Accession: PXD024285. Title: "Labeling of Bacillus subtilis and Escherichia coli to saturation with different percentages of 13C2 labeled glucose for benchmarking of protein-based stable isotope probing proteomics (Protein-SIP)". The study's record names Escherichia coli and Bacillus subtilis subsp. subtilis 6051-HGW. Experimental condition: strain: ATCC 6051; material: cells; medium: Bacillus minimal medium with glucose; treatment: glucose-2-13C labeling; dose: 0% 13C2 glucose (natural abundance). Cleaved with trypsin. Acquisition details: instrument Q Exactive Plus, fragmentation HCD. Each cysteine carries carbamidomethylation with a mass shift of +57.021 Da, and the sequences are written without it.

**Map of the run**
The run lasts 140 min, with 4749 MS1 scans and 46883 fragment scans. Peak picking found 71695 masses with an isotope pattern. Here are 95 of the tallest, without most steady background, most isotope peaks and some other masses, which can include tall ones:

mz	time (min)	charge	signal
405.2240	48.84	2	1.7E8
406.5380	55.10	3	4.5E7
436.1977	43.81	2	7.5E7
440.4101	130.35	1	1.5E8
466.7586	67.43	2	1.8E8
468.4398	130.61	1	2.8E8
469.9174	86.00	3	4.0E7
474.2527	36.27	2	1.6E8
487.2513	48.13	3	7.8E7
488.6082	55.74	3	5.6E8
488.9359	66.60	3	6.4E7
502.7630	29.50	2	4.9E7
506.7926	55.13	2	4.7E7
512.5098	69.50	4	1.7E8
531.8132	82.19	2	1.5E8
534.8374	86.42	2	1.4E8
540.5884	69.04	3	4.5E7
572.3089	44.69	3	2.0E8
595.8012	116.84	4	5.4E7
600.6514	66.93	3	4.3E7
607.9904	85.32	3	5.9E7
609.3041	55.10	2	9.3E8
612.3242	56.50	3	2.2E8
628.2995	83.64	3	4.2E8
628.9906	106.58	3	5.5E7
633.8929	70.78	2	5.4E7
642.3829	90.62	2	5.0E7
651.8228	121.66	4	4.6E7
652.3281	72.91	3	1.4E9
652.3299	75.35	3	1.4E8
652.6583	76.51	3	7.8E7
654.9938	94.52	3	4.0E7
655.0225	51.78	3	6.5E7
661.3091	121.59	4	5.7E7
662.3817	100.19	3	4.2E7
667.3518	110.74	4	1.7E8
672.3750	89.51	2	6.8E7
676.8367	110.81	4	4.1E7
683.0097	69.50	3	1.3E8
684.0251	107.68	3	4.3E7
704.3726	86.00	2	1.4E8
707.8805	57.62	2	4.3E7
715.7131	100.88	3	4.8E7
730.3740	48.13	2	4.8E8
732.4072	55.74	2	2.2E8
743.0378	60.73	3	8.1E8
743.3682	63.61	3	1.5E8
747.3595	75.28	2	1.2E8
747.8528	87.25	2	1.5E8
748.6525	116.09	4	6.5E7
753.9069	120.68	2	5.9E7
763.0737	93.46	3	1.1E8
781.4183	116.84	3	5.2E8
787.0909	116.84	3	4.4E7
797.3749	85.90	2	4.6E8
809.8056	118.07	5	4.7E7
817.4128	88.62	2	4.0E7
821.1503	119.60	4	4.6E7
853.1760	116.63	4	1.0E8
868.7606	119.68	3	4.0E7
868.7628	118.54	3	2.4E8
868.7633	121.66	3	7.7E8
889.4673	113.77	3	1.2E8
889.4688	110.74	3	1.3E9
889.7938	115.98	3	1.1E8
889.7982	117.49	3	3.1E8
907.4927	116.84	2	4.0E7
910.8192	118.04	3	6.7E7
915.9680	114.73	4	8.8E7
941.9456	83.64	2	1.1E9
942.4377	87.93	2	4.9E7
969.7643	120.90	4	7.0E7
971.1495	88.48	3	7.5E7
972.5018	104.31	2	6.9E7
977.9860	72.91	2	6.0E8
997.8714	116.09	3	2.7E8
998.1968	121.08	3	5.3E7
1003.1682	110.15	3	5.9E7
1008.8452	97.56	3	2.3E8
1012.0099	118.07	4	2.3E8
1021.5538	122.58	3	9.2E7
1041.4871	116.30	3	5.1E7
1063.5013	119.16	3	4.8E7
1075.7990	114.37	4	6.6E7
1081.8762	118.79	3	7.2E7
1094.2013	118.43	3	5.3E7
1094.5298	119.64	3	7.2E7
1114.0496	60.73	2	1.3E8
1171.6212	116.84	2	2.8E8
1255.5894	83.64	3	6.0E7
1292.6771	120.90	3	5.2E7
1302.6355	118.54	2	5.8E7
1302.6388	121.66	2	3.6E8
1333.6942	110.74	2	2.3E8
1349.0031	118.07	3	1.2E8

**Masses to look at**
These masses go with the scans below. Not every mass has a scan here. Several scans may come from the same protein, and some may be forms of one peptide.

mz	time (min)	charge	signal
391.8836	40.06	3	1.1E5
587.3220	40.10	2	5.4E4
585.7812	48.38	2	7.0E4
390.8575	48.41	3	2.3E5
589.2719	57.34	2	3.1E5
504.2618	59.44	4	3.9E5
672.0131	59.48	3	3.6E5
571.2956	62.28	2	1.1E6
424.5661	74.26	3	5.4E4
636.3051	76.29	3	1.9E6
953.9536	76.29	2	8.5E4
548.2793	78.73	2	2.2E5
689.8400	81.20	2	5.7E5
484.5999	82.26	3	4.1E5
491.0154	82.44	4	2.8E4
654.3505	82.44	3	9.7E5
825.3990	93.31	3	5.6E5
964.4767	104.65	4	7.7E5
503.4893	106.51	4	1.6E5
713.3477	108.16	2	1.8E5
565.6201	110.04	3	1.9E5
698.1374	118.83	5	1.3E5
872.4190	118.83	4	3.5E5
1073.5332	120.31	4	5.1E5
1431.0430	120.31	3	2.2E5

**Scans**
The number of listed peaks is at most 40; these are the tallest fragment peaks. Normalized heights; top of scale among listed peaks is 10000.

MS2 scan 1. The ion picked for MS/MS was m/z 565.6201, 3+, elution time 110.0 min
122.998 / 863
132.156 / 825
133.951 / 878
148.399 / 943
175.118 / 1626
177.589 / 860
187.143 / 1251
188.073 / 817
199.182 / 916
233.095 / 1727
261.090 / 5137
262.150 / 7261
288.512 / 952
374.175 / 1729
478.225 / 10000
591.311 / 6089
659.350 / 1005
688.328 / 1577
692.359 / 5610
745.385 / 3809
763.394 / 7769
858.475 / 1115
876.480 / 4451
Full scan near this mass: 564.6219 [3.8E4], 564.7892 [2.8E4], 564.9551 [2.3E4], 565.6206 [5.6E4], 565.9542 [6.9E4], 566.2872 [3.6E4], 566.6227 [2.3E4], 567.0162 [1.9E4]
Candidate sequences:
1. MEILNSMLATLSESR, probability 99%
Protein: Polyribonucleotide nucleotidyltransferase (pnp, P50849)
Labelled peaks: 175.118 -> y1, 233.095 -> a2, 261.090 -> b2, 262.150 -> y2, 374.175 -> b3, 478.225 -> y4, 591.311 -> y5, 688.328 -> b6, 692.359 -> y6, 745.385 -> y7-H2O, 763.394 -> y7, 858.475 -> y8-H2O, 876.480 -> y8

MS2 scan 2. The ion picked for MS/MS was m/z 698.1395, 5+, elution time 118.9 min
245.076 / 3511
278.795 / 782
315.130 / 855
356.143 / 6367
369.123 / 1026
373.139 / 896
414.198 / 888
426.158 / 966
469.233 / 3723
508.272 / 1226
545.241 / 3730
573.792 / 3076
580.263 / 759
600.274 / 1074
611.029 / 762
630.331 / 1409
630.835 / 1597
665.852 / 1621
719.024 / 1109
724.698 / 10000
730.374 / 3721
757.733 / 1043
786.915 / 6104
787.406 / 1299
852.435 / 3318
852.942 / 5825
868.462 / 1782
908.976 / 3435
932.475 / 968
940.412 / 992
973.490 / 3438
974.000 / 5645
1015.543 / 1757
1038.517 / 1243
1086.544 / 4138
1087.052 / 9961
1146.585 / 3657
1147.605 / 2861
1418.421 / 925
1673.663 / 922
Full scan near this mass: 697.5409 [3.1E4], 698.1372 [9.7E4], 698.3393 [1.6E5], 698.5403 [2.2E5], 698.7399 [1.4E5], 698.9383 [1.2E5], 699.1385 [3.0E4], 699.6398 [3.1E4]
Candidate sequences:
1. DAINMVEAGADEVPEEIMLEAIMFGHEEIKR, probability 90%
Protein: Polyribonucleotide nucleotidyltransferase (pnp, P50849)
Labelled peaks: 245.076 -> DE internal, 315.130 -> AGAD internal, 356.143 -> PEE internal, 414.198 -> b4, 469.233 -> PEEI internal, 508.272 -> y8²⁺, 545.241 -> b5, 573.792 -> y9²⁺, 600.274 -> PEEIM internal, 630.331 -> y10²⁺, 630.835 -> y10²⁺ isotope, 665.852 -> y11²⁺, 724.698 -> y18³⁺, 730.374 -> y12²⁺, 757.733 -> y19³⁺, 786.915 -> y13²⁺, 852.435 -> y14²⁺, 852.942 -> y14²⁺ isotope, 868.462 -> y7, 908.976 -> y15²⁺, 973.490 -> y16²⁺, 974.000 -> y16²⁺ isotope, 1015.543 -> y8, 1086.544 -> y18²⁺, 1087.052 -> y18²⁺ isotope, 1146.585 -> y9

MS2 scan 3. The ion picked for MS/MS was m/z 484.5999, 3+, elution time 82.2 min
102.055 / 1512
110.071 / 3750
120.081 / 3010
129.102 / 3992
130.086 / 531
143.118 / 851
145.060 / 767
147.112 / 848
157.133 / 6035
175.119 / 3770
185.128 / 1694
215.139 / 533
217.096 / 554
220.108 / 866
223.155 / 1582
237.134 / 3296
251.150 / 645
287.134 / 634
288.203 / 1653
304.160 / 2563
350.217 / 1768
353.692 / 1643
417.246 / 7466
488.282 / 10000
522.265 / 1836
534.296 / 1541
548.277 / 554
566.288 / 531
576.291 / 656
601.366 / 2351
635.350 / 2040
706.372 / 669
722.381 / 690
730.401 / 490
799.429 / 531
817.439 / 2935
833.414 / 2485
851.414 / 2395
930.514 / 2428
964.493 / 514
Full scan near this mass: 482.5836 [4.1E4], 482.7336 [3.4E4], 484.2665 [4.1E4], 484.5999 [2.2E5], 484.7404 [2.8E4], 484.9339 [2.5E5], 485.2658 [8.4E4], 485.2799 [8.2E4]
Candidate sequences:
1. DGLVHISELALER, probability 99%
Protein: Polyribonucleotide nucleotidyltransferase (pnp, P50849)
Labelled peaks: 102.055 -> imm(E), 110.071 -> imm(H), 145.060 -> a2, 157.133 -> LA-CO internal, 175.119 -> y1, 185.128 -> LA internal, 223.155 -> HI-CO internal, 237.134 -> VH internal, 251.150 -> HI internal, 287.134 -> y2-NH3, 304.160 -> y2, 350.217 -> LVH internal, 417.246 -> y3, 488.282 -> y4, 522.265 -> b5, 534.296 -> y9²⁺, 601.366 -> y5, 635.350 -> b6, 722.381 -> b7, 730.401 -> y6, 799.429 -> y7-H2O, 817.439 -> y7, 833.414 -> b8-H2O, 851.414 -> b8, 930.514 -> y8

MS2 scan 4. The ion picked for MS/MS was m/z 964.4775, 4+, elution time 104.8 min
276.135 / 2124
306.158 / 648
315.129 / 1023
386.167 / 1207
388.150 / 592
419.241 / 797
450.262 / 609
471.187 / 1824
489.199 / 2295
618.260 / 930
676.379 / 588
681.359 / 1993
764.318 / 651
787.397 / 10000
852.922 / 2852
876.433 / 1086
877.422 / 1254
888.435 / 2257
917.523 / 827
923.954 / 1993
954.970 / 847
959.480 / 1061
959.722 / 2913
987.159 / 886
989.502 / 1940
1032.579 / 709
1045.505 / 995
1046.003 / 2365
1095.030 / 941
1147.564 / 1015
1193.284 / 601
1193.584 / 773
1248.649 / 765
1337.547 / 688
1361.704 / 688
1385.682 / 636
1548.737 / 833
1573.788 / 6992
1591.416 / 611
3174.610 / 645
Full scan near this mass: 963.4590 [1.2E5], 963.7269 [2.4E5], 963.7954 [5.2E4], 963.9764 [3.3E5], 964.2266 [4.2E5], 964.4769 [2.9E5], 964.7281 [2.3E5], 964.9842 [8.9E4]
Candidate sequences:
1. QFETFQILNEKGEVVNEAAMPDLTDDQLKELMR via the M+3 peak, probability 85%
2. other, probability 15%
Protein: Pyruvate dehydrogenase E1 component subunit alpha (pdhA, P21881)
Labelled peaks: 276.135 -> b2, 306.158 -> y2, 315.129 -> NEA internal, 386.167 -> NEAA internal, 388.150 -> b3-NH3, 419.241 -> y3, 450.262 -> y7-H2O²⁺, 489.199 -> b4-NH3, 676.379 -> y5, 681.359 -> y11²⁺, 764.318 -> b6-NH3, 787.397 -> y13²⁺, 852.922 -> y14²⁺, 876.433 -> b7-H2O, 888.435 -> y15²⁺, 917.523 -> y7, 923.954 -> y16²⁺, 959.480 -> prec-NH3⁴⁺, 959.722 -> prec-NH3⁴⁺ isotope, 989.502 -> b8-H2O, 1045.505 -> y18²⁺, 1046.003 -> y18²⁺ isotope, 1095.030 -> y19²⁺, 1147.564 -> y9, 1361.704 -> y11, 1573.788 -> y13

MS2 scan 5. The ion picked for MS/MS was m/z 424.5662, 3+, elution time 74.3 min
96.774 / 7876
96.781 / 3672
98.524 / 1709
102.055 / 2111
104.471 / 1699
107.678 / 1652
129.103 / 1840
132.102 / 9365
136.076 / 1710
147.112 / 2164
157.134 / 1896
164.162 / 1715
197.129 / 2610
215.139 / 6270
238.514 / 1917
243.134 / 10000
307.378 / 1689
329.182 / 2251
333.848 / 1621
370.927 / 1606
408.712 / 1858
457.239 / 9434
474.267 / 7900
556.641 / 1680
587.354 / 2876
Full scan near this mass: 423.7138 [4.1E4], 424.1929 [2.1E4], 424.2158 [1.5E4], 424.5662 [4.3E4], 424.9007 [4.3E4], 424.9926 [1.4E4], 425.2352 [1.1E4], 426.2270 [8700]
Candidate sequences:
1. EILEEALQQAK, probability 90%
Protein: Polyribonucleotide nucleotidyltransferase (pnp, P50849)
Labelled peaks: 102.055 -> a1, 129.103 -> y1-H2O, 147.112 -> y1, 215.139 -> a2, 243.134 -> b2, 329.182 -> y3-NH3, 457.239 -> y4-NH3, 474.267 -> y4, 587.354 -> y5

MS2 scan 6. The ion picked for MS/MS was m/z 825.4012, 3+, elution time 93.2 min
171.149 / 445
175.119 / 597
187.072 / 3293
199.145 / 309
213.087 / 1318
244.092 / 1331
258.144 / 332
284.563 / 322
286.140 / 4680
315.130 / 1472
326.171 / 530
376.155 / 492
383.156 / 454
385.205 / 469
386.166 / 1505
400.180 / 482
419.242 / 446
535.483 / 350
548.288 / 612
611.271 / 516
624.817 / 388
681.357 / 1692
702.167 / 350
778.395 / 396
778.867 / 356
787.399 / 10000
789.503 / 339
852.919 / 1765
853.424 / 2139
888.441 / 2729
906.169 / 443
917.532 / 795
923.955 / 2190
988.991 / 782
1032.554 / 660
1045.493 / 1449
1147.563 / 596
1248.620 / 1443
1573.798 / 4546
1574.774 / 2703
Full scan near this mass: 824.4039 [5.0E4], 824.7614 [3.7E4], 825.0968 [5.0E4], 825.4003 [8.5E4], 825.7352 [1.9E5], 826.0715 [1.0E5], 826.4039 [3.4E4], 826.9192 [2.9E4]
Candidate sequences:
1. GEVVNEAAMPDLTDDQLKELMR, probability 99%
Protein: Pyruvate dehydrogenase E1 component subunit alpha (pdhA, P21881)
Labelled peaks: 171.149 -> VV-CO internal, 175.119 -> y1, 187.072 -> b2, 199.145 -> VV internal, 213.087 -> PD internal, 244.092 -> NE internal, 258.144 -> a3, 286.140 -> b3, 315.130 -> NEA internal, 326.171 -> PDL internal, 385.205 -> b4, 386.166 -> NEAA internal, 419.242 -> y3, 548.288 -> y4, 611.271 -> b6-NH3, 624.817 -> y10²⁺, 681.357 -> y11²⁺, 778.395 -> y13-H2O²⁺, 787.399 -> y13²⁺, 852.919 -> y14²⁺, 853.424 -> y14²⁺ isotope, 888.441 -> y15²⁺, 917.532 -> y7, 923.955 -> y16²⁺, 1032.554 -> y8, 1045.493 -> y18²⁺, 1147.563 -> y9, 1248.620 -> y10, 1573.798 -> y13

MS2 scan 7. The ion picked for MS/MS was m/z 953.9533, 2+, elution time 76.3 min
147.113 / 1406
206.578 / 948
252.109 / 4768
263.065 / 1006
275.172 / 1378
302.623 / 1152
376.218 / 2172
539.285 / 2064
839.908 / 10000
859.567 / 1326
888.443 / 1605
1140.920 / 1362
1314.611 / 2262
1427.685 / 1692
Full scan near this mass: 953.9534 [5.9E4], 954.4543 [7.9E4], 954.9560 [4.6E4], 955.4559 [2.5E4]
Candidate sequences:
1. MPHNLEEQFEIYTQK, probability 99%
Protein: Pyruvate dehydrogenase E1 component subunit alpha (pdhA, P21881)
Labelled peaks: 147.113 -> y1, 252.109 -> HN internal, 275.172 -> y2, 376.218 -> y3, 539.285 -> y4, 839.908 -> y13²⁺, 888.443 -> y14²⁺, 1314.611 -> y10, 1427.685 -> y11

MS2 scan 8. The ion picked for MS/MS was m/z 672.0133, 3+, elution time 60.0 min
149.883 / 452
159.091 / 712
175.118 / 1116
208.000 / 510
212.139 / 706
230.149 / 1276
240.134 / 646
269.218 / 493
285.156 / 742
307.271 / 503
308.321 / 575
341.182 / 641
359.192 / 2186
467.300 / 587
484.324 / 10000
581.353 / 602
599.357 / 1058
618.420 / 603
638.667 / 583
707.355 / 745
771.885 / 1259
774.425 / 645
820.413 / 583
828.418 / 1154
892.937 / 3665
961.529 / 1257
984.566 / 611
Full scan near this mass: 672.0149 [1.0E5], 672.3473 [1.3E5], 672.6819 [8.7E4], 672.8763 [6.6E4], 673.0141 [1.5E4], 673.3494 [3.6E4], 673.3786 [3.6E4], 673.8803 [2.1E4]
Candidate sequences:
1. TKEIENEWEQKDPLVR, probability 99%
Protein: Pyruvate dehydrogenase E1 component subunit alpha (pdhA, P21881)
Labelled peaks: 159.091 -> imm(W), 175.118 -> y1, 212.139 -> b2-H2O, 230.149 -> b2, 341.182 -> b3-H2O, 359.192 -> b3, 467.300 -> y4-NH3, 484.324 -> y4, 599.357 -> y5, 707.355 -> y11²⁺, 771.885 -> y12²⁺, 828.418 -> y13²⁺, 892.937 -> y14²⁺, 984.566 -> y8

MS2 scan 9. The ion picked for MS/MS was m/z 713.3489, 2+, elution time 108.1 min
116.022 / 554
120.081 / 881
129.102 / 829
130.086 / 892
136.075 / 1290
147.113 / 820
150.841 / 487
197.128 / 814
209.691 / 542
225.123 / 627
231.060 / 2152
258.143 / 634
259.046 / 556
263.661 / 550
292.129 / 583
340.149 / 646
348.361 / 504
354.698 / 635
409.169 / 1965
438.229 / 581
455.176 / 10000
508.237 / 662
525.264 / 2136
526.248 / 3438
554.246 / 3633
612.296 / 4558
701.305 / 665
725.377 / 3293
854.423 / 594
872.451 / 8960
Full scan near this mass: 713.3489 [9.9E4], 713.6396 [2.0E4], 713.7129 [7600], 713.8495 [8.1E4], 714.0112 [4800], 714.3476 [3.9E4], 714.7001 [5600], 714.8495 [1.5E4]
Candidate sequences:
1. [Gln->pyro-Glu]-QLDDVFLSSYQK, probability 99%
Protein: Aldose 1-epimerase (galM, P39840)
Labelled peaks: 120.081 -> imm(F), 129.102 -> y1-H2O, 130.086 -> y1-NH3, 136.075 -> imm(Y), 147.113 -> y1, 197.128 -> a2, 225.123 -> b2, 231.060 -> DD internal, 258.143 -> y2-NH3, 292.129 -> YQ internal, 340.149 -> b3, 438.229 -> y3, 455.176 -> b4, 508.237 -> y4-NH3, 525.264 -> y4, 526.248 -> a5, 554.246 -> b5, 612.296 -> y5, 701.305 -> b6, 725.377 -> y6, 872.451 -> y7

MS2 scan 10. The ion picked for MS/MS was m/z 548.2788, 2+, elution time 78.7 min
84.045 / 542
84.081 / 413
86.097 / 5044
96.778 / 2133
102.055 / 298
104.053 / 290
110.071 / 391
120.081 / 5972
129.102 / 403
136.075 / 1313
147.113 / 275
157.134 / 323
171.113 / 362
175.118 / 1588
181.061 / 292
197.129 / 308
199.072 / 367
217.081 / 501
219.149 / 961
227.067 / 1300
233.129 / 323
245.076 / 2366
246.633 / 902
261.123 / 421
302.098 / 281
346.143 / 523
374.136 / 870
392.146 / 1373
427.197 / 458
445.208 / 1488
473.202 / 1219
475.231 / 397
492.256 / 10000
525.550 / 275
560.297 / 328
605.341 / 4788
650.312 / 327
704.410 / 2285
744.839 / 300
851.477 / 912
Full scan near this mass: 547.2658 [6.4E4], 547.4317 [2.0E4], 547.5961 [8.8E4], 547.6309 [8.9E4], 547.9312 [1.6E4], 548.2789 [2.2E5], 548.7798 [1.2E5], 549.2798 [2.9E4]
Candidate sequences:
1. EDFVLPGYR, probability 99%
Protein: Pyruvate dehydrogenase E1 component subunit alpha (pdhA, P21881)
Labelled peaks: 84.045 -> imm(E-H2O), 86.097 -> imm(L/I), 102.055 -> a1, 120.081 -> imm(F), 136.075 -> imm(Y), 175.118 -> y1, 217.081 -> a2, 227.067 -> b2-H2O, 245.076 -> b2, 246.633 -> y4²⁺, 374.136 -> b3-H2O, 392.146 -> b3, 473.202 -> b4-H2O, 475.231 -> y4-NH3, 492.256 -> y4, 605.341 -> y5, 704.410 -> y6, 851.477 -> y7

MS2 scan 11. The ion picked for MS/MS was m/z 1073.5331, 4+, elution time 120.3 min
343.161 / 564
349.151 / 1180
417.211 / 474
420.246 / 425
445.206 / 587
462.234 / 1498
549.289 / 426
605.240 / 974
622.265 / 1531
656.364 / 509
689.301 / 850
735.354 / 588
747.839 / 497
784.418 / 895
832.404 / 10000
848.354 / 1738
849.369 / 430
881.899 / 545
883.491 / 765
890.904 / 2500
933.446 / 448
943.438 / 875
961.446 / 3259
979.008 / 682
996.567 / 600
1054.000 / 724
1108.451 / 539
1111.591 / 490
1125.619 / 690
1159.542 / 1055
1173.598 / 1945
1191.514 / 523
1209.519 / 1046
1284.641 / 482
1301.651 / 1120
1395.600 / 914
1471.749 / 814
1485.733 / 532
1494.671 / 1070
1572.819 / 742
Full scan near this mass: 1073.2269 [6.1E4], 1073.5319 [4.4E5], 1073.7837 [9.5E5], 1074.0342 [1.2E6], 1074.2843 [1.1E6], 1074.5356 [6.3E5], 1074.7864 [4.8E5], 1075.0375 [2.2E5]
Candidate sequences:
1. QGYLCPEPYTWVTNAVNLDLPSSLTGLQVLEPGEETTAK, probability 90%
Protein: Aldose 1-epimerase (galM, P39840)
Labelled peaks: 343.161 -> NLD internal, 349.151 -> b3, 420.246 -> y4, 445.206 -> b4-NH3, 462.234 -> b4, 549.289 -> y5, 605.240 -> b5-NH3, 622.265 -> b5, 735.354 -> y7, 832.404 -> y8, 848.354 -> b7, 943.438 -> y9-H2O, 961.446 -> y9, 979.008 -> y19²⁺, 1173.598 -> y11, 1191.514 -> b10-H2O, 1209.519 -> b10, 1284.641 -> y12-NH3, 1301.651 -> y12, 1395.600 -> b11, 1471.749 -> y14, 1494.671 -> b12, 1572.819 -> y15

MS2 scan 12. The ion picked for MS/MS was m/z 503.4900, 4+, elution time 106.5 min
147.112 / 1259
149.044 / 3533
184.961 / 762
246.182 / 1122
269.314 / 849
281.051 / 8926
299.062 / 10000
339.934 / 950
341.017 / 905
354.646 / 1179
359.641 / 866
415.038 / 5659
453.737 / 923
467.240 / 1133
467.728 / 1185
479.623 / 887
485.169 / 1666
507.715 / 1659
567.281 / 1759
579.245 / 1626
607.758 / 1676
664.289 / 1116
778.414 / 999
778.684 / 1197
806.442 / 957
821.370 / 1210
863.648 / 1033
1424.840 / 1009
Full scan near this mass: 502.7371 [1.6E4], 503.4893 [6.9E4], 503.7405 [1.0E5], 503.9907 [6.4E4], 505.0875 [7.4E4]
Candidate sequences: not identified

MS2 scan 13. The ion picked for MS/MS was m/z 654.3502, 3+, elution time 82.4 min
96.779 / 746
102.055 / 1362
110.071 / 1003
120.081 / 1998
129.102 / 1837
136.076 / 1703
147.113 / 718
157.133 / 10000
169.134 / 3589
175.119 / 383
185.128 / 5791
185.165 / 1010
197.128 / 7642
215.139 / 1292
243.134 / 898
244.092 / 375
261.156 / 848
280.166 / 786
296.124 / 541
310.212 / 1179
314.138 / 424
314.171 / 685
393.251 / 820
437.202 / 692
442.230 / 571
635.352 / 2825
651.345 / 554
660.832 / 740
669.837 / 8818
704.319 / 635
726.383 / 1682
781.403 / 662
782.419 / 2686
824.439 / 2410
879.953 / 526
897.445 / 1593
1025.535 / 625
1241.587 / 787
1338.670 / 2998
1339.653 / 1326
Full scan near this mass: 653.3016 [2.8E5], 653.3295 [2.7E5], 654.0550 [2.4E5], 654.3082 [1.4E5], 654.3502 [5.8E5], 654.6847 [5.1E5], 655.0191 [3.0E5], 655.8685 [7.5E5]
Candidate sequences:
1. ALEPVIPSEKDFPYTVR, probability 99%
Protein: Polyribonucleotide nucleotidyltransferase (pnp, P50849)
Labelled peaks: 102.055 -> imm(E), 120.081 -> imm(F), 136.076 -> imm(Y), 157.133 -> a2, 169.134 -> PV-CO internal, 175.119 -> y1, 185.128 -> b2, 197.128 -> PV internal, 215.139 -> LE-CO internal, 243.134 -> LE internal, 310.212 -> PVI internal, 314.171 -> b3, 442.230 -> PSEK internal, 635.352 -> y5, 660.832 -> y11-H2O²⁺, 669.837 -> y11²⁺, 726.383 -> y12²⁺, 782.419 -> y6, 824.439 -> y14²⁺, 879.953 -> y15-H2O²⁺, 897.445 -> y7, 1025.535 -> y8, 1338.670 -> y11

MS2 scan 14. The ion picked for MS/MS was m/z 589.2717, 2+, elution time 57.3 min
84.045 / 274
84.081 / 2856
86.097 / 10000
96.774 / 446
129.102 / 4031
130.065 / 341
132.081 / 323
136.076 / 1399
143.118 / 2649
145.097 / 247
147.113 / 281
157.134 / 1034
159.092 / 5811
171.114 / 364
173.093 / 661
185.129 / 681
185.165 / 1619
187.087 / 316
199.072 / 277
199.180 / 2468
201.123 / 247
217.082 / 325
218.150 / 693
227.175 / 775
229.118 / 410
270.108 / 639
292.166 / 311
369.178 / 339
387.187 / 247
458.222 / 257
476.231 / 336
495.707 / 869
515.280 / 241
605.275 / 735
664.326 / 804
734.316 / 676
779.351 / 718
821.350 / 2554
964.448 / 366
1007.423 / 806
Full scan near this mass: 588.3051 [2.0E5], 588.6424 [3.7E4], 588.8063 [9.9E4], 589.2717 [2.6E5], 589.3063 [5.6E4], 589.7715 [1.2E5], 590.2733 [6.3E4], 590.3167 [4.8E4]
Candidate sequences:
1. GLWSEEEEAK, probability 99%
Protein: Pyruvate dehydrogenase E1 component subunit alpha (pdhA, P21881)
Labelled peaks: 84.045 -> imm(E-H2O), 84.081 -> imm(K-NH3), 86.097 -> imm(L/I), 129.102 -> y1-H2O, 143.118 -> a2, 147.113 -> y1, 159.092 -> imm(W), 171.114 -> b2, 199.072 -> SE-H2O internal, 201.123 -> y2-NH3, 217.082 -> SE internal, 218.150 -> y2, 458.222 -> y4-H2O, 476.231 -> y4, 495.707 -> y8-NH3²⁺, 605.275 -> y5, 734.316 -> y6, 821.350 -> y7, 1007.423 -> y8

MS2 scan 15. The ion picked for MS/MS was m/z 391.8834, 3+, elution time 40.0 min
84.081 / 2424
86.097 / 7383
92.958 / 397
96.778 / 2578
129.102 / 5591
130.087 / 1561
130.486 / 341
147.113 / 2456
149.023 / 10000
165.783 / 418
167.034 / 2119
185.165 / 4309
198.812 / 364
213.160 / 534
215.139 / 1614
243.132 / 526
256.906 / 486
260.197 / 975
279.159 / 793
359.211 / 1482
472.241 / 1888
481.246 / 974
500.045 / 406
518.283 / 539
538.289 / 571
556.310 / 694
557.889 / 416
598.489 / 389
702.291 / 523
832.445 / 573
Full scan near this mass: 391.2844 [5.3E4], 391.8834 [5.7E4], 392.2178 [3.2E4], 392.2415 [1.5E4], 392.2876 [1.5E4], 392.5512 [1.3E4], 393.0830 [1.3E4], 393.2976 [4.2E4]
Candidate sequences:
1. VIEDAKEEIK, probability 99%
Protein: Pyruvate dehydrogenase E1 component subunit alpha (pdhA, P21881)
Labelled peaks: 84.081 -> imm(K-NH3), 86.097 -> imm(L/I), 129.102 -> y1-H2O, 130.087 -> y1-NH3, 147.113 -> y1, 185.165 -> a2, 213.160 -> b2, 215.139 -> IE-CO internal, 243.132 -> IE internal, 260.197 -> y2, 359.211 -> y6²⁺, 472.241 -> y8-H2O²⁺, 481.246 -> y8²⁺, 518.283 -> y4, 832.445 -> y7

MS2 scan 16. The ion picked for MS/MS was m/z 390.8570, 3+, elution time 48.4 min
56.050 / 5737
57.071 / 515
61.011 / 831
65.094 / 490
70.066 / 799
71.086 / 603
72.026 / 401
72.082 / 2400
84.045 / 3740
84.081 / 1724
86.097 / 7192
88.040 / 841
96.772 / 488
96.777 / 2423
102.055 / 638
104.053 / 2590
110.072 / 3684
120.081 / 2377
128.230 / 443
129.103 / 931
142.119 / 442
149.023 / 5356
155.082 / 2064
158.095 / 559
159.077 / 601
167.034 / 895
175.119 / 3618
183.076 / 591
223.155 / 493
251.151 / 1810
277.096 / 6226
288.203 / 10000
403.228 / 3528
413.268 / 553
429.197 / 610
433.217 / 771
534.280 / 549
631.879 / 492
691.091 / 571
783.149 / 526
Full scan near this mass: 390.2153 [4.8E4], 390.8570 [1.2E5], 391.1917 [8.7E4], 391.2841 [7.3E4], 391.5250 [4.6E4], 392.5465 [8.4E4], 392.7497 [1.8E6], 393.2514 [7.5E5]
Candidate sequences:
1. EALHEGMDLR, probability 99%
Protein: Aldose 1-epimerase (galM, P39840)
Labelled peaks: 84.045 -> imm(E-H2O), 86.097 -> imm(L/I), 88.040 -> imm(D), 102.055 -> a1, 104.053 -> imm(M), 110.072 -> imm(H), 158.095 -> y1-NH3, 175.119 -> y1, 183.076 -> b2-H2O, 223.155 -> LH-CO internal, 251.151 -> LH internal, 288.203 -> y2, 403.228 -> y3, 429.197 -> y7²⁺, 433.217 -> b4-H2O, 534.280 -> y4

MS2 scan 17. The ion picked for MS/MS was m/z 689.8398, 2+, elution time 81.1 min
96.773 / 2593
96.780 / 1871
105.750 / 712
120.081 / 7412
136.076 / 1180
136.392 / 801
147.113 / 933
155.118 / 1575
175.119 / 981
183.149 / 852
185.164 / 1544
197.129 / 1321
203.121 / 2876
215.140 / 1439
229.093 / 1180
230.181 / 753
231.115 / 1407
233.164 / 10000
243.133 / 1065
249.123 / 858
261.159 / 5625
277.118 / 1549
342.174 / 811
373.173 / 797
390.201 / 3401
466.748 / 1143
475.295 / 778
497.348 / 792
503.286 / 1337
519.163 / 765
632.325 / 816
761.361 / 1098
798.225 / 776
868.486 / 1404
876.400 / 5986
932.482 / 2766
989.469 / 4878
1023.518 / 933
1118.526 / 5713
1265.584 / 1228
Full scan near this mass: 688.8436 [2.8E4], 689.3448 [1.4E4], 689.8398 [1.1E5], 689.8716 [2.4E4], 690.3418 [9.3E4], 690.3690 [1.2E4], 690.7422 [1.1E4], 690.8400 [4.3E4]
Candidate sequences:
1. LFEIDEELNEK, probability 99%
Protein: Polyribonucleotide nucleotidyltransferase (pnp, P50849)
Labelled peaks: 120.081 -> imm(F), 147.113 -> y1, 215.140 -> EI-CO internal, 233.164 -> a2, 243.133 -> EI internal, 249.123 -> FE-CO internal, 261.159 -> b2, 277.118 -> FE internal, 373.173 -> y3-NH3, 390.201 -> b3, 503.286 -> b4, 632.325 -> y5, 761.361 -> y6, 876.400 -> b7, 989.469 -> b8, 1118.526 -> y9, 1265.584 -> y10

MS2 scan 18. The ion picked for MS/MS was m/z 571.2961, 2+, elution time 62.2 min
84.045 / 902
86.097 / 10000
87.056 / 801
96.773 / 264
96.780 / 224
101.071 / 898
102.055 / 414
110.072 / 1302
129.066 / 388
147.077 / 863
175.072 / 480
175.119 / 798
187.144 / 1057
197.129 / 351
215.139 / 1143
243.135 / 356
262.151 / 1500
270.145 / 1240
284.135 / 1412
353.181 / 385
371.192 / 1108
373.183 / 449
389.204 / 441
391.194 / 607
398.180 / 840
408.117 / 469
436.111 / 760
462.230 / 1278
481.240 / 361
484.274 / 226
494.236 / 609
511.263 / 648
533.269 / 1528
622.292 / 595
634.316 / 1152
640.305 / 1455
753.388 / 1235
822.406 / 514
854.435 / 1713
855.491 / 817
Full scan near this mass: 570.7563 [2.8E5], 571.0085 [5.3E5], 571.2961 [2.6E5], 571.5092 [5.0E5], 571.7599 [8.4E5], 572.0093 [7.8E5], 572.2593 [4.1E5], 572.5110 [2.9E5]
Candidate sequences:
1. SSITIELNHQ, probability 99%
Protein: Aldose 1-epimerase (galM, P39840)
Labelled peaks: 84.045 -> imm(E-H2O), 86.097 -> imm(L/I), 87.056 -> imm(N), 101.071 -> imm(Q), 102.055 -> imm(E), 110.072 -> imm(H), 129.066 -> y1-H2O, 147.077 -> y1, 175.072 -> b2, 187.144 -> IT-CO internal, 197.129 -> IT-H2O internal, 215.139 -> IT internal, 243.135 -> IE internal, 270.145 -> b3-H2O, 284.135 -> y2, 371.192 -> b4-H2O, 389.204 -> b4, 398.180 -> y3, 484.274 -> b5-H2O, 494.236 -> y4-NH3, 511.263 -> y4, 622.292 -> y5-H2O, 640.305 -> y5, 753.388 -> y6, 854.435 -> y7

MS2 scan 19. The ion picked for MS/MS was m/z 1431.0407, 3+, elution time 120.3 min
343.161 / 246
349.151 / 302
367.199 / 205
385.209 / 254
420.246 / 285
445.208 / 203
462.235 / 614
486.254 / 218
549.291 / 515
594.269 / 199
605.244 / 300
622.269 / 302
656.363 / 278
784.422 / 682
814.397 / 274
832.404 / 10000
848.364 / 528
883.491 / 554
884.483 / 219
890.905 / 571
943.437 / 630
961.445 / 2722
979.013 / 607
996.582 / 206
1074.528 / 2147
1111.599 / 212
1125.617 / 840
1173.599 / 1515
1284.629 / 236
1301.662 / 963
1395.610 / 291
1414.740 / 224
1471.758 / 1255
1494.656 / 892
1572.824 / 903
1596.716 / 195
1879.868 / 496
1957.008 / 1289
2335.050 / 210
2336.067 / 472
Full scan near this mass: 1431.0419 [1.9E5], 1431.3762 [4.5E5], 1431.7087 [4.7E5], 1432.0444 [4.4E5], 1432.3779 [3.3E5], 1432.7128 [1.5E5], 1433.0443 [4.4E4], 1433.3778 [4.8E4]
The same neutral mass as scan 11, at another charge and at about the same time. Recurring here: that scan's y5, y8, y9, y11, y12, y14, y15 and y19²⁺.
Candidate sequences:
1. QGYLCPEPYTWVTNAVNLDLPSSLTGLQVLEPGEETTAK, probability 90%
Protein: Aldose 1-epimerase (galM, P39840)
Labelled peaks: 343.161 -> NLD internal, 349.151 -> b3, 385.209 -> LPSS internal, 420.246 -> y4, 445.208 -> b4-NH3, 462.235 -> b4, 486.254 -> PSSLT internal, 549.291 -> y5, 594.269 -> a5, 605.244 -> b5-NH3, 622.269 -> b5, 814.397 -> y8-H2O, 832.404 -> y8, 848.364 -> b7, 943.437 -> y9-H2O, 961.445 -> y9, 979.013 -> y19²⁺, 1074.528 -> y10, 1173.599 -> y11, 1284.629 -> y12-NH3, 1301.662 -> y12, 1395.610 -> b11, 1414.740 -> y13, 1471.758 -> y14, 1494.656 -> b12, 1572.824 -> y15, 1879.868 -> b16, 1957.008 -> y19

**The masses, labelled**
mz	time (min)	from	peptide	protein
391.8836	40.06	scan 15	VIEDAKEEIK	pdhA
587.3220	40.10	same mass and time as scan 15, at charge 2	VIEDAKEEIK	pdhA
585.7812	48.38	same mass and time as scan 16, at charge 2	EALHEGMDLR	galM
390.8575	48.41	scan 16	EALHEGMDLR	galM
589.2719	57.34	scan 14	GLWSEEEEAK	pdhA
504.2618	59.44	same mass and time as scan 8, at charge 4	TKEIENEWEQKDPLVR	pdhA
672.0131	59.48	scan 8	TKEIENEWEQKDPLVR	pdhA
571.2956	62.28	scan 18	SSITIELNHQ	galM
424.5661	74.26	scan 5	EILEEALQQAK	pnp
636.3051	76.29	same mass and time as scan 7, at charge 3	MPHNLEEQFEIYTQK	pdhA
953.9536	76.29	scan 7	MPHNLEEQFEIYTQK	pdhA
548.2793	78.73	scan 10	EDFVLPGYR	pdhA
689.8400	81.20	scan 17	LFEIDEELNEK	pnp
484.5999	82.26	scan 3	DGLVHISELALER	pnp
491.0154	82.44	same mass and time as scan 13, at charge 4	ALEPVIPSEKDFPYTVR	pnp
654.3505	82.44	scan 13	ALEPVIPSEKDFPYTVR	pnp
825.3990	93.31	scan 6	GEVVNEAAMPDLTDDQLKELMR	pdhA
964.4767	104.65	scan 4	QFETFQILNEKGEVVNEAAMPDLTDDQLKELMR via the M+3 peak	pdhA
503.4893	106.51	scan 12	no label	-
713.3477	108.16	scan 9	[Gln->pyro-Glu]-QLDDVFLSSYQK	galM
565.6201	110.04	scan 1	MEILNSMLATLSESR	pnp
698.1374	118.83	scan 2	DAINMVEAGADEVPEEIMLEAIMFGHEEIKR	pnp
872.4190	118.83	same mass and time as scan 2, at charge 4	DAINMVEAGADEVPEEIMLEAIMFGHEEIKR	pnp
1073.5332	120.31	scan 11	QGYLCPEPYTWVTNAVNLDLPSSLTGLQVLEPGEETTAK	galM
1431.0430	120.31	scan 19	QGYLCPEPYTWVTNAVNLDLPSSLTGLQVLEPGEETTAK	galM

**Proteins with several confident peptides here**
- Scans 1, 2, 3, 5, 13 and 17: 6 peptides of Polyribonucleotide nucleotidyltransferase (pnp, P50849). These scans cover residues 184-214, 235-245, 411-427, 518-528, 532-546 and 647-659 of its 705 residues.
- Scans 4, 6, 7, 8, 10, 14 and 15: 7 peptides of Pyruvate dehydrogenase E1 component subunit alpha (pdhA, P21881). These scans cover residues 22-54, 98-106, 286-301, 310-329 and 354-368 of its 371 residues.
- Scans 9, 11, 16, 18 and 19: 4 peptides of Aldose 1-epimerase (galM, P39840). These scans cover residues 216-225, 228-239 and 277-325 of its 325 residues.